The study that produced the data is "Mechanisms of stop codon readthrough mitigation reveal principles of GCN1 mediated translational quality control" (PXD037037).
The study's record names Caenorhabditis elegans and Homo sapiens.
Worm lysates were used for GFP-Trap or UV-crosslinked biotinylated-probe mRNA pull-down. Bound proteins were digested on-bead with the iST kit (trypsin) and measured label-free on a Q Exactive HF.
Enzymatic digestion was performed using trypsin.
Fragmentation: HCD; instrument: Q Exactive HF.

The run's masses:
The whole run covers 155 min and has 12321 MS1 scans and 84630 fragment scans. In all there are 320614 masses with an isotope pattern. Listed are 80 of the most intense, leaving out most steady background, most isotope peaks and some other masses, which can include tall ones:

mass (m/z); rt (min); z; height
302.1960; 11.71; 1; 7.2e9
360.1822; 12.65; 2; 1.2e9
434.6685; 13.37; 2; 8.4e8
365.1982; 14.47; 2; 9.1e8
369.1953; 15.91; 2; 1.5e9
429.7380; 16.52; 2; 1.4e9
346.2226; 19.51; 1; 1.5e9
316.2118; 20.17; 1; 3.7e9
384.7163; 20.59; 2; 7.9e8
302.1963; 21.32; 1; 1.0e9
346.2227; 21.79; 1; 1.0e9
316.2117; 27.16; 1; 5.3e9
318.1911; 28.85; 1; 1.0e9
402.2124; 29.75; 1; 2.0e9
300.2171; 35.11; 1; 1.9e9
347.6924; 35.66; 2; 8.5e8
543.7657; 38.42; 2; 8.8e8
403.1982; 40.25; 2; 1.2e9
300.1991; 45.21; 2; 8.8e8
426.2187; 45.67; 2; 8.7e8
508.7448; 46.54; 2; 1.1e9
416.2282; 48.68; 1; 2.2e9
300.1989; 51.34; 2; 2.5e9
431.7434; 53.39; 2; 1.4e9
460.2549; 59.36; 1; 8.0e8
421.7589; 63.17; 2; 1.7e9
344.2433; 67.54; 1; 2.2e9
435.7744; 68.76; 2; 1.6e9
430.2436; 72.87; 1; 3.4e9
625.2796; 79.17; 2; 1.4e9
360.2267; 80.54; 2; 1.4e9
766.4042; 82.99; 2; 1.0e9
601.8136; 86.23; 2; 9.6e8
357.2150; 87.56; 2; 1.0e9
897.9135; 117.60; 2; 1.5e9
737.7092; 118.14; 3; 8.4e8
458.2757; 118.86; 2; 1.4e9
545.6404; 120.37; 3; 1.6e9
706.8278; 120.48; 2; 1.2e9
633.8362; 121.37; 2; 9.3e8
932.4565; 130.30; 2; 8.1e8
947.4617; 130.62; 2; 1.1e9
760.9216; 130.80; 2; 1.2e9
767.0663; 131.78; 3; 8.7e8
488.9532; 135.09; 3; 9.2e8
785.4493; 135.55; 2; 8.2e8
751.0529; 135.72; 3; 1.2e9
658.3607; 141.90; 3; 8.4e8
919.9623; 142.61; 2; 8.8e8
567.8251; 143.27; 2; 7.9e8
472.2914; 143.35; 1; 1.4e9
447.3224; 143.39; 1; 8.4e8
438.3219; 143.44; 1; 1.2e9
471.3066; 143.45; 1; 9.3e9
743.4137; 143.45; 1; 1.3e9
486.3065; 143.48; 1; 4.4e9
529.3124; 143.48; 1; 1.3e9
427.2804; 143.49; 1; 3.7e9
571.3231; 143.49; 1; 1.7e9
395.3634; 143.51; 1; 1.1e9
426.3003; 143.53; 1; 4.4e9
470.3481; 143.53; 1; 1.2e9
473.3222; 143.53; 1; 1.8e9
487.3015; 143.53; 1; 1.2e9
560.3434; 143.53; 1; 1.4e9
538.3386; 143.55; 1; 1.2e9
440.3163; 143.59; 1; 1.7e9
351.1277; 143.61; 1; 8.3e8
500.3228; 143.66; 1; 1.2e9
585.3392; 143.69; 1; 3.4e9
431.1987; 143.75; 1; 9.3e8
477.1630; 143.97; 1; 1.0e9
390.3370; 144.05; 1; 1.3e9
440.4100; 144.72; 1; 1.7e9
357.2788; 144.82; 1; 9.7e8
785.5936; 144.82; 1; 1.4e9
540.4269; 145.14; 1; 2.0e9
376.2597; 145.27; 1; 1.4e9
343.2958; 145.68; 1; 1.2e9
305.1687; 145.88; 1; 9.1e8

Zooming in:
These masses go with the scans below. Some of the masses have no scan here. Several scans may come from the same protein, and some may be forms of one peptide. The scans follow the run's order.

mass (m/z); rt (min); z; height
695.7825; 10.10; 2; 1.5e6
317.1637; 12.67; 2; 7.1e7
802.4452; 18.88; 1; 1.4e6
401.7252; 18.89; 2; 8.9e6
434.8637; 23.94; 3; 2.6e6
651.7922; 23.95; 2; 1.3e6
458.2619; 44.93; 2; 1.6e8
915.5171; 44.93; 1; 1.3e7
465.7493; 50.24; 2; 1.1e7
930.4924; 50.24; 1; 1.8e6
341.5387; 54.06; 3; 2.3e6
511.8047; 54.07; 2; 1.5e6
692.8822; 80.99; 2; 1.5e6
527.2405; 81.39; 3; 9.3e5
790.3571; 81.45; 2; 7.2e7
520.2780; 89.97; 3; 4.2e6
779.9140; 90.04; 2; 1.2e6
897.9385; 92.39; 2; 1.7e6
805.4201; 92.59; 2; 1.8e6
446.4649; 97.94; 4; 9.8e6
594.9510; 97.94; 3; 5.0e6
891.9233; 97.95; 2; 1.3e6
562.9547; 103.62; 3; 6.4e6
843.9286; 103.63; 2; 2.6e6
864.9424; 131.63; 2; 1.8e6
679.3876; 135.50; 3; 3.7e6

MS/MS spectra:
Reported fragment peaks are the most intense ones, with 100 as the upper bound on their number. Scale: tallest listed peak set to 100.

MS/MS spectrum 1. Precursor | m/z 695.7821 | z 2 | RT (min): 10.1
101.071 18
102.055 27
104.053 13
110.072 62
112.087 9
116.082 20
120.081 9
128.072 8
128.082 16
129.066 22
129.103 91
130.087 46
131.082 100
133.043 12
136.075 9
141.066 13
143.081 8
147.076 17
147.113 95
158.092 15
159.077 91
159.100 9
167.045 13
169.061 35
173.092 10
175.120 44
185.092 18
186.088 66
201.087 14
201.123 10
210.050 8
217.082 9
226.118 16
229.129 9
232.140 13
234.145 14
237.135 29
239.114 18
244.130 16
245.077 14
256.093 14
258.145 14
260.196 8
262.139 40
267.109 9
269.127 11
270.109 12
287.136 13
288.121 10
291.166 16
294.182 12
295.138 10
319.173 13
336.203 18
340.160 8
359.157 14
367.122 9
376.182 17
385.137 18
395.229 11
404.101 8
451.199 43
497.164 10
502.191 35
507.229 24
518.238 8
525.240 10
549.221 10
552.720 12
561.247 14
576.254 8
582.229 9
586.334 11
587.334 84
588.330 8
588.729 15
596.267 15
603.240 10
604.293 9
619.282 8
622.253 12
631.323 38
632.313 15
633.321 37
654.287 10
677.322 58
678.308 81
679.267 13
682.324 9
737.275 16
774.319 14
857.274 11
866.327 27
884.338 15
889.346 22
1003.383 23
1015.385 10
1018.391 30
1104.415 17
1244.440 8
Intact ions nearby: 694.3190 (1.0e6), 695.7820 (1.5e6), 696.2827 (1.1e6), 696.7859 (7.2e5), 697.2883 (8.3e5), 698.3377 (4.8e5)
Proposed peptide: GQTTHEDDMNDK (0.99)
Ions assigned:
- Q immonium, 101.071
- E immonium, 102.055
- M immonium, 104.053
- H immonium, 110.072
- y1-H2O, 129.103
- y1-NH3, 130.087
- y1, 147.113
- a2, 158.092
- b2-NH3, 169.061
- b2, 186.088
- y2-H2O, 244.130
- y2, 262.139
- b3-H2O, 269.127
- b3-NH3, 270.109
- b3, 287.136
- int(TTH), 340.160
- y3-NH3, 359.157
- y3, 376.182
- int(HEDD), 497.164
- y8^2, 502.191
- y4, 507.229
- b5, 525.240
- y9^2, 552.720
- y10^2, 603.240
- y5, 622.253
- b6, 654.287
- y6, 737.275
- y7, 866.327
- b8, 884.338
- y8, 1003.383
- b9, 1015.385
- y9, 1104.415
- b11, 1244.440

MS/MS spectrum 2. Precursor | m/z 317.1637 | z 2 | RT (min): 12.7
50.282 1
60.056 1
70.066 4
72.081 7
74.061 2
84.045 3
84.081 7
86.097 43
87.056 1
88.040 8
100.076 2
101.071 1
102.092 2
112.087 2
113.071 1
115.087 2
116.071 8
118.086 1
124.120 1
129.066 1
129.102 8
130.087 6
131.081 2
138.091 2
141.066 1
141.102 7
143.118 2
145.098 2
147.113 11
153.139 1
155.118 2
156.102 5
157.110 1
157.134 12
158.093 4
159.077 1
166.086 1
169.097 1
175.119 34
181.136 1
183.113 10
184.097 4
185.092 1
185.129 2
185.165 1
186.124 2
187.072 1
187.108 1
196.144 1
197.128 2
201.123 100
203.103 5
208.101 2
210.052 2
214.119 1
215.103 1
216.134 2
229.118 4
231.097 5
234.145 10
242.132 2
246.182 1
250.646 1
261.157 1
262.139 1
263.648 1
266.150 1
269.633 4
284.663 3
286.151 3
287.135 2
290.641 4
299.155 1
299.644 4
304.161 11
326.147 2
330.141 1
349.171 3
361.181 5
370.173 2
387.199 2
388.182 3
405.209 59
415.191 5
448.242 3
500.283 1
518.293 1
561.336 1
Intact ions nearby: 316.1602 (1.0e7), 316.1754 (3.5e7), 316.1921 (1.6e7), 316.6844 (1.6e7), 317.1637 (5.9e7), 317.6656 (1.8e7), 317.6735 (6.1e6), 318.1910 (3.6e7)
Proposed peptide: DIGSGGK (0.45) or something unlisted (0.55)
Ions assigned:
- K-NH3 immonium, 84.081
- L/I immonium, 86.097
- a1, 88.040
- y1-H2O, 129.102
- y1-NH3, 130.087
- y1, 147.113
- y4-NH3^2, 166.086
- y2-H2O, 186.124
- y2-NH3, 187.108
- a2, 201.123
- b2, 229.118
- y6-H2O^2, 250.646
- y3, 261.157
- y5-H2O, 387.199
- y5-NH3, 388.182
- y5, 405.209
- y6-H2O, 500.283
- y6, 518.293

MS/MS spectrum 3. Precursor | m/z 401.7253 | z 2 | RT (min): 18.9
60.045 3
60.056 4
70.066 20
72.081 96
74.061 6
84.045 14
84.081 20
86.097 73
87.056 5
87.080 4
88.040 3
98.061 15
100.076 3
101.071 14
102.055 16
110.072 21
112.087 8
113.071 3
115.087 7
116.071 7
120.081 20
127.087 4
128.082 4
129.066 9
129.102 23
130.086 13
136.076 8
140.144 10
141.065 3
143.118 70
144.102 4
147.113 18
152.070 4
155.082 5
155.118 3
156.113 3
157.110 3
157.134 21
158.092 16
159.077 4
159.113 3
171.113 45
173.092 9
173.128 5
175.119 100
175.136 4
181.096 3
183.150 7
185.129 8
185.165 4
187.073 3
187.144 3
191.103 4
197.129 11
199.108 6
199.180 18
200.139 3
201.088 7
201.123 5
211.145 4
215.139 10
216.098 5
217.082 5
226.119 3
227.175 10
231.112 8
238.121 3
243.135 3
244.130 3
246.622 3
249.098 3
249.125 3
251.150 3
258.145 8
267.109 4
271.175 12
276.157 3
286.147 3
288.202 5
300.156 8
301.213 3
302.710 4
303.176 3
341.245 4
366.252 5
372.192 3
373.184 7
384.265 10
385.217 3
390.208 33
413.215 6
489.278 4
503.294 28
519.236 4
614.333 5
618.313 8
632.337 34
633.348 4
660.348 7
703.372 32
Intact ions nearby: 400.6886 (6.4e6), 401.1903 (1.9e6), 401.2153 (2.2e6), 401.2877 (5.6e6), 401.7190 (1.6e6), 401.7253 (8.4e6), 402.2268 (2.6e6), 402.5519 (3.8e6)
Proposed peptide: VAEISQR (0.98)
Ions assigned:
- S immonium, 60.045
- V immonium, 72.081
- E-H2O immonium, 84.045
- L/I immonium, 86.097
- Q immonium, 101.071
- E immonium, 102.055
- R-NH3 immonium, 112.087
- a2, 143.118
- y1-H2O, 157.110
- y1-NH3, 158.092
- b2, 171.113
- int(AE-CO), 173.092
- int(IS-CO), 173.128
- y1, 175.119
- int(AE), 201.088
- int(IS), 201.123
- int(EI-CO), 215.139
- int(SQ), 216.098
- int(EI), 243.135
- y2-NH3, 286.147
- b3, 300.156
- y2, 303.176
- y3-NH3, 373.184
- y3, 390.208
- y4, 503.294
- y5, 632.337
- y6, 703.372

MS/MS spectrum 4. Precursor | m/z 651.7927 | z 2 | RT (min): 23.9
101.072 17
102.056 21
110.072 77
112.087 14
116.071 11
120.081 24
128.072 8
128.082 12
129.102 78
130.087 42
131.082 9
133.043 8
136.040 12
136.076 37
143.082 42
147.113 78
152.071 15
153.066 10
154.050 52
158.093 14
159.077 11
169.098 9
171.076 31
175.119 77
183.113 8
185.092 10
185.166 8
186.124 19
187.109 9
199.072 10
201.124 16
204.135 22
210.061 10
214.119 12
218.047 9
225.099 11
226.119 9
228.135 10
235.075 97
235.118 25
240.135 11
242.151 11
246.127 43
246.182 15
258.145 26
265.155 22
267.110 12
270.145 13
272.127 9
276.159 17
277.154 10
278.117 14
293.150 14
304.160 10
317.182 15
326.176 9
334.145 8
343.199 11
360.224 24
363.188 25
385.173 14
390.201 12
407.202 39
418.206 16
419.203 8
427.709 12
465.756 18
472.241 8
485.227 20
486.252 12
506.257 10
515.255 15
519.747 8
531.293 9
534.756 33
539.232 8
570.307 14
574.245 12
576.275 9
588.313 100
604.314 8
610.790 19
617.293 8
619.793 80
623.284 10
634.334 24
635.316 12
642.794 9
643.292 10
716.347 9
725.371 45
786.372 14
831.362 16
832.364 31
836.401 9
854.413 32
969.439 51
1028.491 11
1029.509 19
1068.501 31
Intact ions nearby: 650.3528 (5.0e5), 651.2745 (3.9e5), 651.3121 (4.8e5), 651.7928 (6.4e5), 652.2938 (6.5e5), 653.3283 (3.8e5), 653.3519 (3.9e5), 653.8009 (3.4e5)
Proposed peptide: SM[Oxidation]VDEHGINER (0.99)
Ions assigned:
- E immonium, 102.056
- H immonium, 110.072
- R-NH3 immonium, 112.087
- y1-NH3, 158.093
- b2-CH4SO, 171.076
- y1, 175.119
- b2, 235.075
- b3-CH4SO, 270.145
- y2, 304.160
- b3, 334.145
- y6^2, 363.188
- b4-CH4SO, 385.173
- y3, 418.206
- y7-NH3^2, 419.203
- y7^2, 427.709
- y8^2, 485.227
- y4, 531.293
- y9^2, 534.756
- y5-H2O, 570.307
- y5, 588.313
- precursor-CH4SO^2, 619.793
- precursor-H2O^2, 642.794
- precursor-H2O^2 iso1, 643.292
- y6, 725.371
- y7-H2O, 836.401
- y7, 854.413
- y8, 969.439
- y9, 1068.501

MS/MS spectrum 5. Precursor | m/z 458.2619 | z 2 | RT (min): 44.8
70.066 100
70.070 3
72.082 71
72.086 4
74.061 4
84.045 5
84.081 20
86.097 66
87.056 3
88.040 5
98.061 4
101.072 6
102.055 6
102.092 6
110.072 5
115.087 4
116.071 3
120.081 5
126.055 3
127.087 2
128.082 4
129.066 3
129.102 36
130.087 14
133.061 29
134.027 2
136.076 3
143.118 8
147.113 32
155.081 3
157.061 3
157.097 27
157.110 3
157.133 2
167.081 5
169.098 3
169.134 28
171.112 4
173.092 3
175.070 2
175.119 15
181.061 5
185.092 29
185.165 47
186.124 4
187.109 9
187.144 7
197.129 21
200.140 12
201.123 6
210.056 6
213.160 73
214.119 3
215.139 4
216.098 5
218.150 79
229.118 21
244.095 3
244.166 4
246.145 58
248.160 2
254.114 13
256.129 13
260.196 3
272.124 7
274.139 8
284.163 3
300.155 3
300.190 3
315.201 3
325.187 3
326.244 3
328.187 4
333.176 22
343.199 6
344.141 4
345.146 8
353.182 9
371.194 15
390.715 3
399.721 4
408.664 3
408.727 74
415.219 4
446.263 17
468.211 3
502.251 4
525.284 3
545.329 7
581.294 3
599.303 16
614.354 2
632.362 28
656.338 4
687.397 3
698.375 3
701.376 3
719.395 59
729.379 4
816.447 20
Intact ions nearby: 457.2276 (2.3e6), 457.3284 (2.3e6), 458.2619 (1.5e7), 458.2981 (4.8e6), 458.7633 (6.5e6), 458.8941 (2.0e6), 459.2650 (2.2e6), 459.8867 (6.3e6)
Proposed peptide: VPSSVIDAK (0.99)
Ions assigned:
- P immonium, 70.066
- V immonium, 72.082
- K-NH3 immonium, 84.081
- L/I immonium, 86.097
- D immonium, 88.040
- y1-H2O, 129.102
- y1-NH3, 130.087
- y1, 147.113
- int(SS-H2O), 157.061
- int(PS-CO), 157.097
- int(PS-H2O), 167.081
- int(SV-H2O), 169.098
- a2, 169.134
- int(SS), 175.070
- int(PS), 185.092
- int(VI-CO), 185.165
- int(SV), 187.109
- b2, 197.129
- y2-H2O, 200.140
- y2-NH3, 201.123
- int(VI), 213.160
- y2, 218.150
- int(ID), 229.118
- int(PSS-H2O), 254.114
- int(SSV-H2O), 256.129
- int(PSS), 272.124
- int(SSV), 274.139
- b3, 284.163
- int(IDA), 300.155
- int(SVI), 300.190
- int(VID), 328.187
- y3, 333.176
- a4, 343.199
- b4-H2O, 353.182
- b4, 371.194
- y8-H2O^2, 399.721
- y8^2, 408.727
- int(SVID), 415.219
- y4, 446.263
- y5, 545.329
- int(PSSVID), 599.303
- y6-H2O, 614.354
- y6, 632.362
- b7, 698.375
- y7, 719.395
- y8, 816.447

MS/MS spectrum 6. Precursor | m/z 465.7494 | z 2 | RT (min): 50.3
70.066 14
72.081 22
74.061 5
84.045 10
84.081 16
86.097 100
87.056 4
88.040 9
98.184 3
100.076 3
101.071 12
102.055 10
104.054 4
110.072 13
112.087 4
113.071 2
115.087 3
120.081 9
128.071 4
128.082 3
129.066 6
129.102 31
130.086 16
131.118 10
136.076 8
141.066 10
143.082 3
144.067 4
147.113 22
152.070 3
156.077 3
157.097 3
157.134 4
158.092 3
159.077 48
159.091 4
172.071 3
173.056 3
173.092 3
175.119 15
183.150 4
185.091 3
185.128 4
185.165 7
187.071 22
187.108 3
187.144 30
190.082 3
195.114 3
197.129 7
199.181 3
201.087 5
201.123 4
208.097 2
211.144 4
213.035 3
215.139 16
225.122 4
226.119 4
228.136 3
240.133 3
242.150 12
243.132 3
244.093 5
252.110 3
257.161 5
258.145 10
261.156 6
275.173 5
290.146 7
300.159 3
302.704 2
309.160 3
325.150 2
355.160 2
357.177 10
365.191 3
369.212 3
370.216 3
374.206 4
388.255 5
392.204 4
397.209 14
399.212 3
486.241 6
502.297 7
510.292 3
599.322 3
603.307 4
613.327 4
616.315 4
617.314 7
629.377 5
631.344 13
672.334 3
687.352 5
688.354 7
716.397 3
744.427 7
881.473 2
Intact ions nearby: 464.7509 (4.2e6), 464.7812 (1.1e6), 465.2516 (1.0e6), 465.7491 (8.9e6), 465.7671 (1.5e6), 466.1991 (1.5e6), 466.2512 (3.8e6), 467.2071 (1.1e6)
Proposed peptide: DALENLQK (0.95)
Ions assigned:
- E-H2O immonium, 84.045
- K-NH3 immonium, 84.081
- L/I immonium, 86.097
- N immonium, 87.056
- a1, 88.040
- Q immonium, 101.071
- E immonium, 102.055
- y1-H2O, 129.102
- y1-NH3, 130.086
- y1, 147.113
- a2, 159.077
- b2, 187.071
- y2-H2O, 257.161
- y2-NH3, 258.145
- y2, 275.173
- b3, 300.159
- int(LEN), 357.177
- y3, 388.255
- y4, 502.297
- y5-H2O, 613.327
- y5, 631.344
- y6, 744.427

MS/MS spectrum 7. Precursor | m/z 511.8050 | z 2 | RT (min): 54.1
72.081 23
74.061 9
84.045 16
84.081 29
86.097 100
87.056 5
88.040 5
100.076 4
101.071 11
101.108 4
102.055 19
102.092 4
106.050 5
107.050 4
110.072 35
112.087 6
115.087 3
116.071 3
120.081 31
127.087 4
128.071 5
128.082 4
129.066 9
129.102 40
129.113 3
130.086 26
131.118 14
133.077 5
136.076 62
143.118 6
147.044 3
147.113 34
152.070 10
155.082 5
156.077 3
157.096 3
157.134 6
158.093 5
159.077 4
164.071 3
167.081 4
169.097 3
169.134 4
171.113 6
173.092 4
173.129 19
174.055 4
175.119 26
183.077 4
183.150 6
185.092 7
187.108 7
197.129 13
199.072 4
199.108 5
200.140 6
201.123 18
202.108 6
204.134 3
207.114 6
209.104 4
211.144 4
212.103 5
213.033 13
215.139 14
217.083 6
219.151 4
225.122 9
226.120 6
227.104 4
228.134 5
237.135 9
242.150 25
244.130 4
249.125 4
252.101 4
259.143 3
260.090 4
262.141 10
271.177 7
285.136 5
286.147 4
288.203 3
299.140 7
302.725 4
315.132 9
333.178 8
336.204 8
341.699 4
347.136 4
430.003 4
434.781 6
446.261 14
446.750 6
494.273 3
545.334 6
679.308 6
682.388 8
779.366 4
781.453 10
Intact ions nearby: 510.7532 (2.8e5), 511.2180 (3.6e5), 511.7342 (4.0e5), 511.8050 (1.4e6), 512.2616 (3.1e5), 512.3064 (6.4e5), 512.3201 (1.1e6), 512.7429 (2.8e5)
Proposed peptide: LQVHVLADK (0.99)
Ions assigned:
- V immonium, 72.081
- Q-NH3 immonium, 84.045
- K-NH3 immonium, 84.081
- L/I immonium, 86.097
- D immonium, 88.040
- Q immonium, 101.071
- K immonium, 101.108
- H immonium, 110.072
- y1-H2O, 129.102
- y1-NH3, 130.086
- y1, 147.113
- b2-NH3, 225.122
- b2, 242.150
- y2-H2O, 244.130
- y2, 262.141
- y3, 333.178
- int(VHV), 336.204
- y6^2, 341.699
- y4, 446.261
- y8-NH3^2, 446.750
- y5, 545.334
- y6, 682.388
- y7, 781.453

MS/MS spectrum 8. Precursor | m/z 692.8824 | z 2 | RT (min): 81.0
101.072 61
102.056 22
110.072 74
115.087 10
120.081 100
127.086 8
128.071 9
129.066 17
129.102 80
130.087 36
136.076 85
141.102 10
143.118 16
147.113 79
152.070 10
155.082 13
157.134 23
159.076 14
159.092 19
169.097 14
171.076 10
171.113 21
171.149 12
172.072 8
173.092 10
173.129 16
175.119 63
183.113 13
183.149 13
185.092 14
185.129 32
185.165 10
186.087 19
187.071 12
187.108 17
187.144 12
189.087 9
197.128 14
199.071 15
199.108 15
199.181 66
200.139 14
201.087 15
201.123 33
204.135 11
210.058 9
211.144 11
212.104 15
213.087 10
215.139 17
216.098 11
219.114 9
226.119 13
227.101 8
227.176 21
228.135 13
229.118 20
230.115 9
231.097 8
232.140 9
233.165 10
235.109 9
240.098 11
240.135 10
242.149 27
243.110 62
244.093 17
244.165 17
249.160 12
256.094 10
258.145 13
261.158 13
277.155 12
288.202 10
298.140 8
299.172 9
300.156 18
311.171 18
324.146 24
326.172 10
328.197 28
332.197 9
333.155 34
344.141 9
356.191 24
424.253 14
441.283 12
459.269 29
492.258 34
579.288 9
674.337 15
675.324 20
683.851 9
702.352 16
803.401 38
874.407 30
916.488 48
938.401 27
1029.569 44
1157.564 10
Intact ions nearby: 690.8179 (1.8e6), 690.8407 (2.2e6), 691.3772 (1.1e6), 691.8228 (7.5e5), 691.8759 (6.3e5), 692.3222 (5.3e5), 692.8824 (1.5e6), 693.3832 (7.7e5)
Proposed peptide: AGNILLTQDGQVR (0.99)
Ions assigned:
- a2, 101.072
- b2, 129.066
- y1, 175.119
- b3, 243.110
- a4, 328.197
- b4, 356.191
- y4, 459.269
- y6, 702.352
- y7, 803.401
- y8, 916.488
- y9, 1029.569

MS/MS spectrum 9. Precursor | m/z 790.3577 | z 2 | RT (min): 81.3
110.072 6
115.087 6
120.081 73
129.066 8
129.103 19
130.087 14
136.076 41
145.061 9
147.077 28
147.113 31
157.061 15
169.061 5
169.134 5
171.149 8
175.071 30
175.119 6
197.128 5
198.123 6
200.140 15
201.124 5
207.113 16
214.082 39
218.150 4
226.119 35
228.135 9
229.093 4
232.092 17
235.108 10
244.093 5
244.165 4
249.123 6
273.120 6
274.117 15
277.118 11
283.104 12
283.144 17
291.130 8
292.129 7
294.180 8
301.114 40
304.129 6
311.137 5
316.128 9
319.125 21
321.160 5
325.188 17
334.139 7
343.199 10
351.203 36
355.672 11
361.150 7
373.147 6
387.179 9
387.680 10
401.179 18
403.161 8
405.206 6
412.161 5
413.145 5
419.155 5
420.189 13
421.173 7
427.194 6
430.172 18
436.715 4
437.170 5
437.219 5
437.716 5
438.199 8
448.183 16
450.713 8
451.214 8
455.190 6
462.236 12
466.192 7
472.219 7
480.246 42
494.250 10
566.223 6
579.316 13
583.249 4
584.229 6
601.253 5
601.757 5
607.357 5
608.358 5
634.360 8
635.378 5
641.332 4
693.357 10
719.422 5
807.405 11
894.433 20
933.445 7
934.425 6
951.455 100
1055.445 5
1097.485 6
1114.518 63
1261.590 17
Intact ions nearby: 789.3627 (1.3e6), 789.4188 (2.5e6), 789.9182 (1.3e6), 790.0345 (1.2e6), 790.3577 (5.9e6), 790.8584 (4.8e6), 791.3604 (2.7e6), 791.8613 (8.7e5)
Proposed peptide: SSGSFYGSNNVEGFK (0.99)
Ions assigned:
- F immonium, 120.081
- y1-H2O, 129.103
- y1-NH3, 130.087
- Y immonium, 136.076
- int(SG), 145.061
- a2, 147.077
- y1, 147.113
- b2-H2O, 157.061
- b2, 175.071
- int(SF-CO), 207.113
- b3-H2O, 214.082
- int(NN), 229.093
- b3, 232.092
- int(SF), 235.108
- int(GSF-H2O), 274.117
- int(FY-CO), 283.144
- a4, 291.130
- int(GSF), 292.129
- y2, 294.180
- b4-H2O, 301.114
- int(FY), 311.137
- int(SNN), 316.128
- b4, 319.125
- int(EGF), 334.139
- y3, 351.203
- int(GSNN), 373.147
- a5, 438.199
- b5-H2O, 448.183
- int(GSFY), 455.190
- y4-H2O, 462.236
- b5, 466.192
- y4, 480.246
- y5, 579.316
- y6, 693.357
- y7, 807.405
- y8, 894.433
- y9-H2O, 933.445
- y9-NH3, 934.425
- y9, 951.455
- y10-NH3, 1097.485
- y10, 1114.518
- y11, 1261.590

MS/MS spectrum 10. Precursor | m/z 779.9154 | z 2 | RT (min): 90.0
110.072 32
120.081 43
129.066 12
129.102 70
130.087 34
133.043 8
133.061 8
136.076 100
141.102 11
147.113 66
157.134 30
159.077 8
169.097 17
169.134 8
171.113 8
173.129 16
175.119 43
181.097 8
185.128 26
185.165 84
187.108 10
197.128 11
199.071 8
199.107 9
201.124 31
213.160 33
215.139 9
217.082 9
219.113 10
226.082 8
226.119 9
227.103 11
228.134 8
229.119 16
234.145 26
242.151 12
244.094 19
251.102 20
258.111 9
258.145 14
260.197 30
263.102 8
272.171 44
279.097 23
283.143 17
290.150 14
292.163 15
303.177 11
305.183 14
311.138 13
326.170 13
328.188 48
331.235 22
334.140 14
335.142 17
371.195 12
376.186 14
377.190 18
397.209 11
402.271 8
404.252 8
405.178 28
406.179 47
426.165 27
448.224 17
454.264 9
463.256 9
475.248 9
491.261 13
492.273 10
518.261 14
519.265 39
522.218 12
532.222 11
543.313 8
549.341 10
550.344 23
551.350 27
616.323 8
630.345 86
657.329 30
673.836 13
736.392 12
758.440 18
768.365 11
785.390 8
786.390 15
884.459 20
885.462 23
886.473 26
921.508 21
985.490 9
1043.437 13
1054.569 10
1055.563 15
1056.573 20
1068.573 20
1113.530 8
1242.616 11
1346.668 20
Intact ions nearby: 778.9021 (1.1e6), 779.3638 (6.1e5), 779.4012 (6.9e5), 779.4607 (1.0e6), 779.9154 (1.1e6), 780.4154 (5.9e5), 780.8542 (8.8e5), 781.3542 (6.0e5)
Proposed peptide: IVDYFYKPEVASK (0.99)
Ions assigned:
- F immonium, 120.081
- y1-H2O, 129.102
- y1-NH3, 130.087
- Y immonium, 136.076
- y1, 147.113
- a2, 185.165
- b2, 213.160
- y2, 234.145
- int(VAS), 258.145
- y3, 305.183
- int(PEV), 326.170
- b3, 328.188
- int(PEVA), 397.209
- y4, 404.252
- int(DYF), 426.165
- int(KPEV), 454.264
- int(YKPE), 518.261
- y10^2, 616.323
- y6, 630.345
- y11^2, 673.836
- y7, 758.440
- y8, 921.508
- y9, 1068.573
- y11, 1346.668
Further peaks fit a co-eluting peptide: ALMDAGIVQPQEQR, 2+, precursor 778.40. Ions: y1 175.119, b2 185.128, y2 303.177, y5 657.329, y6 785.390, y7 884.459, y9 1054.569

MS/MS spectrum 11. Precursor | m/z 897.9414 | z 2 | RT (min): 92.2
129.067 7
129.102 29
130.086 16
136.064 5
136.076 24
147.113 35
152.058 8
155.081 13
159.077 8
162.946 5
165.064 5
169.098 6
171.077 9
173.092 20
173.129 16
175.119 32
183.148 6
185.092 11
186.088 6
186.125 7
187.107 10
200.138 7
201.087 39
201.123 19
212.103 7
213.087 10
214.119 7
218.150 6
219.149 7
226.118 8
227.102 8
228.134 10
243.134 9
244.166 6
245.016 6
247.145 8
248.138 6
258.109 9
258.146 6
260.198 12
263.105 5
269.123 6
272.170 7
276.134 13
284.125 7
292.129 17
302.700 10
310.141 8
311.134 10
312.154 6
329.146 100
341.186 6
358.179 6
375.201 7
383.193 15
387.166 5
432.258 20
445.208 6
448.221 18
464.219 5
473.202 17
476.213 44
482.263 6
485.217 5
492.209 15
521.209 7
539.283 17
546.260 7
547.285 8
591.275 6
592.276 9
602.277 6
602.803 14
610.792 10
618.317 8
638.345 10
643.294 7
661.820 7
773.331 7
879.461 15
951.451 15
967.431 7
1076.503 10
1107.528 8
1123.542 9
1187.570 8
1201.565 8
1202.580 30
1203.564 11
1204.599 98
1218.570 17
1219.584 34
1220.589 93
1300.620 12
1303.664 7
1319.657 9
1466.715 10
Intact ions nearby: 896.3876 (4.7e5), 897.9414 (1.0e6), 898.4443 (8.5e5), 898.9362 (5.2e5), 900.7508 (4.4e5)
Proposed peptide: AEQFVP[Oxidation]GVGFEADREK (0.60) or something unlisted (0.40)
Ions assigned:
- y1-H2O, 129.102
- y1-NH3, 130.086
- y1, 147.113
- a2, 173.092
- b2, 201.087
- int(GVG), 214.119
- y2-H2O, 258.146
- b3-H2O, 311.134
- b3, 329.146
- int(QFV), 375.201
- y3, 432.258
- a4, 448.221
- b4, 476.213
- y4, 547.285
- y11-NH3^2, 602.277
- y11^2, 610.792
- y5, 618.317
- y8, 951.451
- y10, 1107.528
- y11-H2O, 1202.580
- y11-NH3, 1203.564
- y11, 1220.589
- y12, 1319.657
- y13, 1466.715

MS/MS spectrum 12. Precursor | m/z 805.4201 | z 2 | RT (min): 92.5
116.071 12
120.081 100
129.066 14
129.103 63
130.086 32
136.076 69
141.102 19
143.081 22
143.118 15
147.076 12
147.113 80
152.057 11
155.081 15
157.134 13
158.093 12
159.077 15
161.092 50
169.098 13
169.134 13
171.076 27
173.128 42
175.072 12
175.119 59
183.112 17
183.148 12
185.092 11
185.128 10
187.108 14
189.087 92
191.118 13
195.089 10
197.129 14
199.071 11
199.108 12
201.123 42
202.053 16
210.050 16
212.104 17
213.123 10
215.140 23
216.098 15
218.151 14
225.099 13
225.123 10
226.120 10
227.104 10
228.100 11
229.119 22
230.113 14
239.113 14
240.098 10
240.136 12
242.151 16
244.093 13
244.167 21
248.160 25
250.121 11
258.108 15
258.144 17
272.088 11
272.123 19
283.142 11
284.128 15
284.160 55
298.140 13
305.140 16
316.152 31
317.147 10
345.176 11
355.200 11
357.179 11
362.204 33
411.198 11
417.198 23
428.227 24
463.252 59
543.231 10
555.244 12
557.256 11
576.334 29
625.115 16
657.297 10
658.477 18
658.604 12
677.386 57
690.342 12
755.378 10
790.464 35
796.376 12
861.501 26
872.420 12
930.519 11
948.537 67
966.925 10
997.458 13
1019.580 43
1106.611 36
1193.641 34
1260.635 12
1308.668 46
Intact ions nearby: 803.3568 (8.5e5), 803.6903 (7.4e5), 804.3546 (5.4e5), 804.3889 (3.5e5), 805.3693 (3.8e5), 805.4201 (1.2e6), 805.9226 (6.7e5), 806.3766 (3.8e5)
Proposed peptide: TSLDSSASALTLTNTK (0.99)
Ions assigned:
- y1-H2O, 129.103
- y1-NH3, 130.086
- y1, 147.113
- a2, 161.092
- b2-H2O, 171.076
- b2, 189.087
- int(ASA-H2O), 212.104
- int(ASA), 230.113
- y2, 248.160
- b3-H2O, 284.160
- int(SLD-H2O), 298.140
- int(SLD), 316.152
- int(TNT), 317.147
- y3-NH3, 345.176
- y3, 362.204
- b4, 417.198
- y4, 463.252
- y5, 576.334
- y6, 677.386
- y7, 790.464
- y8, 861.501
- y9-H2O, 930.519
- y9, 948.537
- y10, 1019.580
- y11, 1106.611
- y12, 1193.641
- y13, 1308.668

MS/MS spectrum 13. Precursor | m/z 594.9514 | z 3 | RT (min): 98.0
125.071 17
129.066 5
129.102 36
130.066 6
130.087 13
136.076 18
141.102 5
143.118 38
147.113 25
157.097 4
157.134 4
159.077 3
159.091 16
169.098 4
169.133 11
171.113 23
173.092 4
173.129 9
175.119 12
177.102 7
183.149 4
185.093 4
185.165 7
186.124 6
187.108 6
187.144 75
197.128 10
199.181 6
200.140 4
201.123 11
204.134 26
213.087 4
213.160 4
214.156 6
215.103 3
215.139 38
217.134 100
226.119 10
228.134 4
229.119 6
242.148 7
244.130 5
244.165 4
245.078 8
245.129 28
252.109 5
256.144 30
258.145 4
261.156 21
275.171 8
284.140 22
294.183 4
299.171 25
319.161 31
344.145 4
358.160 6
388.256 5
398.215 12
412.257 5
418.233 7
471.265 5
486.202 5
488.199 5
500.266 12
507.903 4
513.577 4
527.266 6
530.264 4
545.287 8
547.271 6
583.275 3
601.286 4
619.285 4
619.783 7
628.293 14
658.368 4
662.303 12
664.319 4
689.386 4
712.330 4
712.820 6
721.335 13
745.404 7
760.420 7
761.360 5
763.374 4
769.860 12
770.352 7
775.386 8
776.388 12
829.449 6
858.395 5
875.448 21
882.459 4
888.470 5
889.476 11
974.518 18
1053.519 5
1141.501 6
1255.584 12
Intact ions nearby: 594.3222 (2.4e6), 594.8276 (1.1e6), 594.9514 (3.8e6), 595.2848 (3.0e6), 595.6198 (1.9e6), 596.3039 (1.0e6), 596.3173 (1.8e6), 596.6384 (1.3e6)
Proposed peptide: PFPWSDGNHSLFHNK (0.99)
Ions assigned:
- y1-H2O, 129.102
- y1-NH3, 130.087
- y1, 147.113
- W immonium, 159.091
- a2, 217.134
- y2-NH3, 244.130
- b2, 245.129
- y2, 261.156
- y3, 398.215
- int(PWSD), 486.202
- y13^3, 513.577
- y9^2, 527.266
- y4, 545.287
- y11-H2O^2, 619.285
- b11^2, 619.783
- y11^2, 628.293
- y5, 658.368
- y12-H2O^2, 712.330
- y12-NH3^2, 712.820
- y12^2, 721.335
- y6, 745.404
- y13^2, 769.860
- y7, 882.459
- y9, 1053.519
- y11, 1255.584

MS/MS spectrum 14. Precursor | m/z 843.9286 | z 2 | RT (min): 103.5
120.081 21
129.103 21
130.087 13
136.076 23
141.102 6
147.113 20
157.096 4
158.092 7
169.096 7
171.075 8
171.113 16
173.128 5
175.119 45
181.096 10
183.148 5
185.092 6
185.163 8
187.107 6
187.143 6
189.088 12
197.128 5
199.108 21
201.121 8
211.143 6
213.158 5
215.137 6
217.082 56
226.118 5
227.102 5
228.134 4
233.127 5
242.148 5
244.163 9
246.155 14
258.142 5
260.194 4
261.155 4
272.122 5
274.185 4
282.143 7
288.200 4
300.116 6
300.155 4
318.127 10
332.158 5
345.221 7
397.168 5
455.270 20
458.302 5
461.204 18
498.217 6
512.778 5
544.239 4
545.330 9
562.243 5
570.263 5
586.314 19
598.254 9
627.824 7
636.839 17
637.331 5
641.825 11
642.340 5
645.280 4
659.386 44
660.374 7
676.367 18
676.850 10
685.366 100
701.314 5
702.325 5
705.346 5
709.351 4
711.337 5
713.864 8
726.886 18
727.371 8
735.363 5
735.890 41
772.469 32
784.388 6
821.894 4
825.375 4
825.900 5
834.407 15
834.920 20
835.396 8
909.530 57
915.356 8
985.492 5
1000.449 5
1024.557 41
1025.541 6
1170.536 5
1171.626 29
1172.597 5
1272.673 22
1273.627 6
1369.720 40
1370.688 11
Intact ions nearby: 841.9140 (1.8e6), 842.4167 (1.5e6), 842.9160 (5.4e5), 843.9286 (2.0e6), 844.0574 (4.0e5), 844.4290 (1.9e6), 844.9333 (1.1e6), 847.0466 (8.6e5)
Proposed peptide: TDTPTFDHINSLVAR (0.99)
Ions assigned:
- F immonium, 120.081
- y1-NH3, 158.092
- int(VA), 171.113
- y1, 175.119
- int(TP-H2O), 181.096
- int(LV-CO), 185.163
- a2, 189.088
- int(TP), 199.108
- int(LV), 213.158
- b2, 217.082
- int(IN), 228.134
- y2, 246.155
- int(TPT-H2O), 282.143
- b3-H2O, 300.116
- int(TPT), 300.155
- b3, 318.127
- y3, 345.221
- b4-H2O, 397.168
- y8^2, 455.270
- y4, 458.302
- int(PTFD), 461.204
- b5-H2O, 498.217
- y9^2, 512.778
- y10^2, 586.314
- y11-H2O^2, 627.824
- y11^2, 636.839
- b6-H2O, 645.280
- y6, 659.386
- y12-H2O^2, 676.367
- y12-NH3^2, 676.850
- y12^2, 685.366
- y13-H2O^2, 726.886
- y13-NH3^2, 727.371
- y13^2, 735.890
- y7, 772.469
- y14-H2O^2, 784.388
- precursor-H2O^2, 834.920
- y8, 909.530
- y9, 1024.557
- y10, 1171.626
- y11, 1272.673
- y12, 1369.720

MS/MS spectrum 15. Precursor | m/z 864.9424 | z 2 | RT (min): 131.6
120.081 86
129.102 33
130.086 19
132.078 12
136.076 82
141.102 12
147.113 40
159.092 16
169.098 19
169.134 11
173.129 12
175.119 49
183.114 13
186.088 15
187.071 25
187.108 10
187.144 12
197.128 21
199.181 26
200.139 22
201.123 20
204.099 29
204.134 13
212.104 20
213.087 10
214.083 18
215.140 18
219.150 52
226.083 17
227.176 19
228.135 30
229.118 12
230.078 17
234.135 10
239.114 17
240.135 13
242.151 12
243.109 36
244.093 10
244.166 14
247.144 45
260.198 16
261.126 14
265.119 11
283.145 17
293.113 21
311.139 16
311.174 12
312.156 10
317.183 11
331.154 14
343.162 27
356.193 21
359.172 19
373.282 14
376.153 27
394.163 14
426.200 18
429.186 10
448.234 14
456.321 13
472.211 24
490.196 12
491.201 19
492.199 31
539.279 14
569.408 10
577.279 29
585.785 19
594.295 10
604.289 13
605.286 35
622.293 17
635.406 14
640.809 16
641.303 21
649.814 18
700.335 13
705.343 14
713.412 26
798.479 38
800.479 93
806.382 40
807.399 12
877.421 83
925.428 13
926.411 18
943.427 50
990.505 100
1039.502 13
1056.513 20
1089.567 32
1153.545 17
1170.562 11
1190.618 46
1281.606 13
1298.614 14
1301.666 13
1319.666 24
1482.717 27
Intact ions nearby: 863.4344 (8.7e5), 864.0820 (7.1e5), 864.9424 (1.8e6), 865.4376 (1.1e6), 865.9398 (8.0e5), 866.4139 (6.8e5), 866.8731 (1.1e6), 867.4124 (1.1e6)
Proposed peptide: VFYETVLATQELC[Carbamidomethyl]R (0.90)
Ions assigned:
- F immonium, 120.081
- Y immonium, 136.076
- y1, 175.119
- a2, 219.150
- b2, 247.144
- int(YET-H2O), 376.153
- int(YET), 394.163
- y3, 448.234
- y4, 577.279
- b5-H2O, 622.293
- y5, 705.343
- y6, 806.382
- y7, 877.421
- y8, 990.505
- y9, 1089.567
- y10, 1190.618
- y11-H2O, 1301.666
- y11, 1319.666
- y12, 1482.717

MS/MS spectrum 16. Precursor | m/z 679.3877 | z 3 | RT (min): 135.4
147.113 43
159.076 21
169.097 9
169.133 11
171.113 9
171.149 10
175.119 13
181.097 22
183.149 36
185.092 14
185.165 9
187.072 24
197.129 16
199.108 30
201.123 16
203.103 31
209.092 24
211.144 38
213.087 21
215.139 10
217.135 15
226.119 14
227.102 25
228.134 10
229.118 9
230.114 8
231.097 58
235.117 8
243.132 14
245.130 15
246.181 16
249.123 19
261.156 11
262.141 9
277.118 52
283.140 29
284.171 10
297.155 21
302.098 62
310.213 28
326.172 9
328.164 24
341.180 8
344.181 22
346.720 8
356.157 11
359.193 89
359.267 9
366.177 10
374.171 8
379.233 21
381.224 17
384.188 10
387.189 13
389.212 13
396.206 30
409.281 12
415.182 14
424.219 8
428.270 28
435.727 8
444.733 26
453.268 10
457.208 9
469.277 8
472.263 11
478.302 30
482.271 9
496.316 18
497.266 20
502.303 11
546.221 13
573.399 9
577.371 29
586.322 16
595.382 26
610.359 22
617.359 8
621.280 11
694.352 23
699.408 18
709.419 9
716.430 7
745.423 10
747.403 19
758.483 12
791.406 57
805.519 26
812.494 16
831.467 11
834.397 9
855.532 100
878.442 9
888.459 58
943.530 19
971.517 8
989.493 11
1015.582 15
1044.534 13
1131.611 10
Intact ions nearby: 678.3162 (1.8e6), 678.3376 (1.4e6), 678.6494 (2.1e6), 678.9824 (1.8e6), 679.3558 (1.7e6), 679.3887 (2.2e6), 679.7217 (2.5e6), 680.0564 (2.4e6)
Proposed peptide: VPIVSVPIIETPPPDTPHK (0.99)
Ions assigned:
- y1, 147.113
- a2, 169.133
- b2, 197.129
- y2, 284.171
- b3, 310.213
- int(IET-H2O), 326.172
- int(IET), 344.181
- y3, 381.224
- y7^2, 396.206
- b4, 409.281
- y8-H2O^2, 435.727
- y8^2, 444.733
- int(PIIE), 453.268
- b5-H2O, 478.302
- y4, 482.271
- b5, 496.316
- b6-H2O, 577.371
- b6, 595.382
- y6, 694.352
- y7, 791.406
- b8, 805.519
- y8, 888.459

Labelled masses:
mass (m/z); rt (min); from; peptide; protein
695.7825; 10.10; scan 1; GQTTHEDDMNDK; tbg-1
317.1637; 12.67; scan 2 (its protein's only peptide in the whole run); DIGSGGK (only a guess); SETMAR, if the peptide is right (rests on one peptide)
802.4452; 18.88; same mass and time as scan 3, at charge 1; VAEISQR; myrf-2 (or a close relative)
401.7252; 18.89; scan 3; VAEISQR; myrf-2 (or a close relative)
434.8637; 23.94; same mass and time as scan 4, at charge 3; SM[Oxidation]VDEHGINER; tbg-1
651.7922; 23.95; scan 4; SM[Oxidation]VDEHGINER; tbg-1
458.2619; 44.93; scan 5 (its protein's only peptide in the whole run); VPSSVIDAK; Ribonuclease kappa (Q20589) (rests on one peptide)
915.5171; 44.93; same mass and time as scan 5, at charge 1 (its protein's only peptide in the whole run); VPSSVIDAK; Ribonuclease kappa (Q20589) (rests on one peptide)
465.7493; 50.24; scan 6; DALENLQK; myrf-2
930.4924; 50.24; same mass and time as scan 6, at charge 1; DALENLQK; myrf-2
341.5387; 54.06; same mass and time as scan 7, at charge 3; LQVHVLADK; myrf-2
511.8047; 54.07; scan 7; LQVHVLADK; myrf-2
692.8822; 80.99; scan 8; AGNILLTQDGQVR; gck-4
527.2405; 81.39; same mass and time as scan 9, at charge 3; SSGSFYGSNNVEGFK; cox-6A
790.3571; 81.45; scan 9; SSGSFYGSNNVEGFK; cox-6A
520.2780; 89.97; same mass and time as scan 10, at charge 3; IVDYFYKPEVASK; myrf-2
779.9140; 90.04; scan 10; IVDYFYKPEVASK; myrf-2
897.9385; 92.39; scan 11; AEQFVP[Oxidation]GVGFEADREK (uncertain); cox-6A, if the peptide is right
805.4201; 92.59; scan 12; TSLDSSASALTLTNTK; myrf-2
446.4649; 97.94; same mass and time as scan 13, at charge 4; PFPWSDGNHSLFHNK; cox-6A
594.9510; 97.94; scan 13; PFPWSDGNHSLFHNK; cox-6A
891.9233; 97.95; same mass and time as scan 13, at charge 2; PFPWSDGNHSLFHNK; cox-6A
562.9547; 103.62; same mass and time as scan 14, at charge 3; TDTPTFDHINSLVAR; tbg-1
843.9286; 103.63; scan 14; TDTPTFDHINSLVAR; tbg-1
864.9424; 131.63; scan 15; VFYETVLATQELC[Carbamidomethyl]R; myrf-2
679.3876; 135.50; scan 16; VPIVSVPIIETPPPDTPHK; gck-4

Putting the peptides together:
- Scans 1, 4 and 14: 3 peptides of Tubulin gamma chain (tbg-1, P34475). These scans cover residues 26-48 and 222-236 of its 444 residues.
- Scans 3, 6, 7, 10, 12 and 15: 6 peptides of Myelin regulatory factor homolog 2 (myrf-2, D9PTN5). These scans cover residues 345-353, 575-582, 585-597, 637-650, 663-669 and 699-714 of its 1009 residues. 1 of the peptides could also come from a close relative.
- Scans 8 and 16: 2 peptides of Protein kinase domain-containing protein (gck-4, A0A4V0IKG6). These scans cover residues 160-172 and 359-377 of its 1232 residues.
- Scans 9 and 13: 2 peptides of Cytochrome c oxidase subunit 6A, mitochondrial (cox-6A, Q20779). These scans cover residues 20-34 and 97-111 of its 128 residues. Scan 11 may belong here too.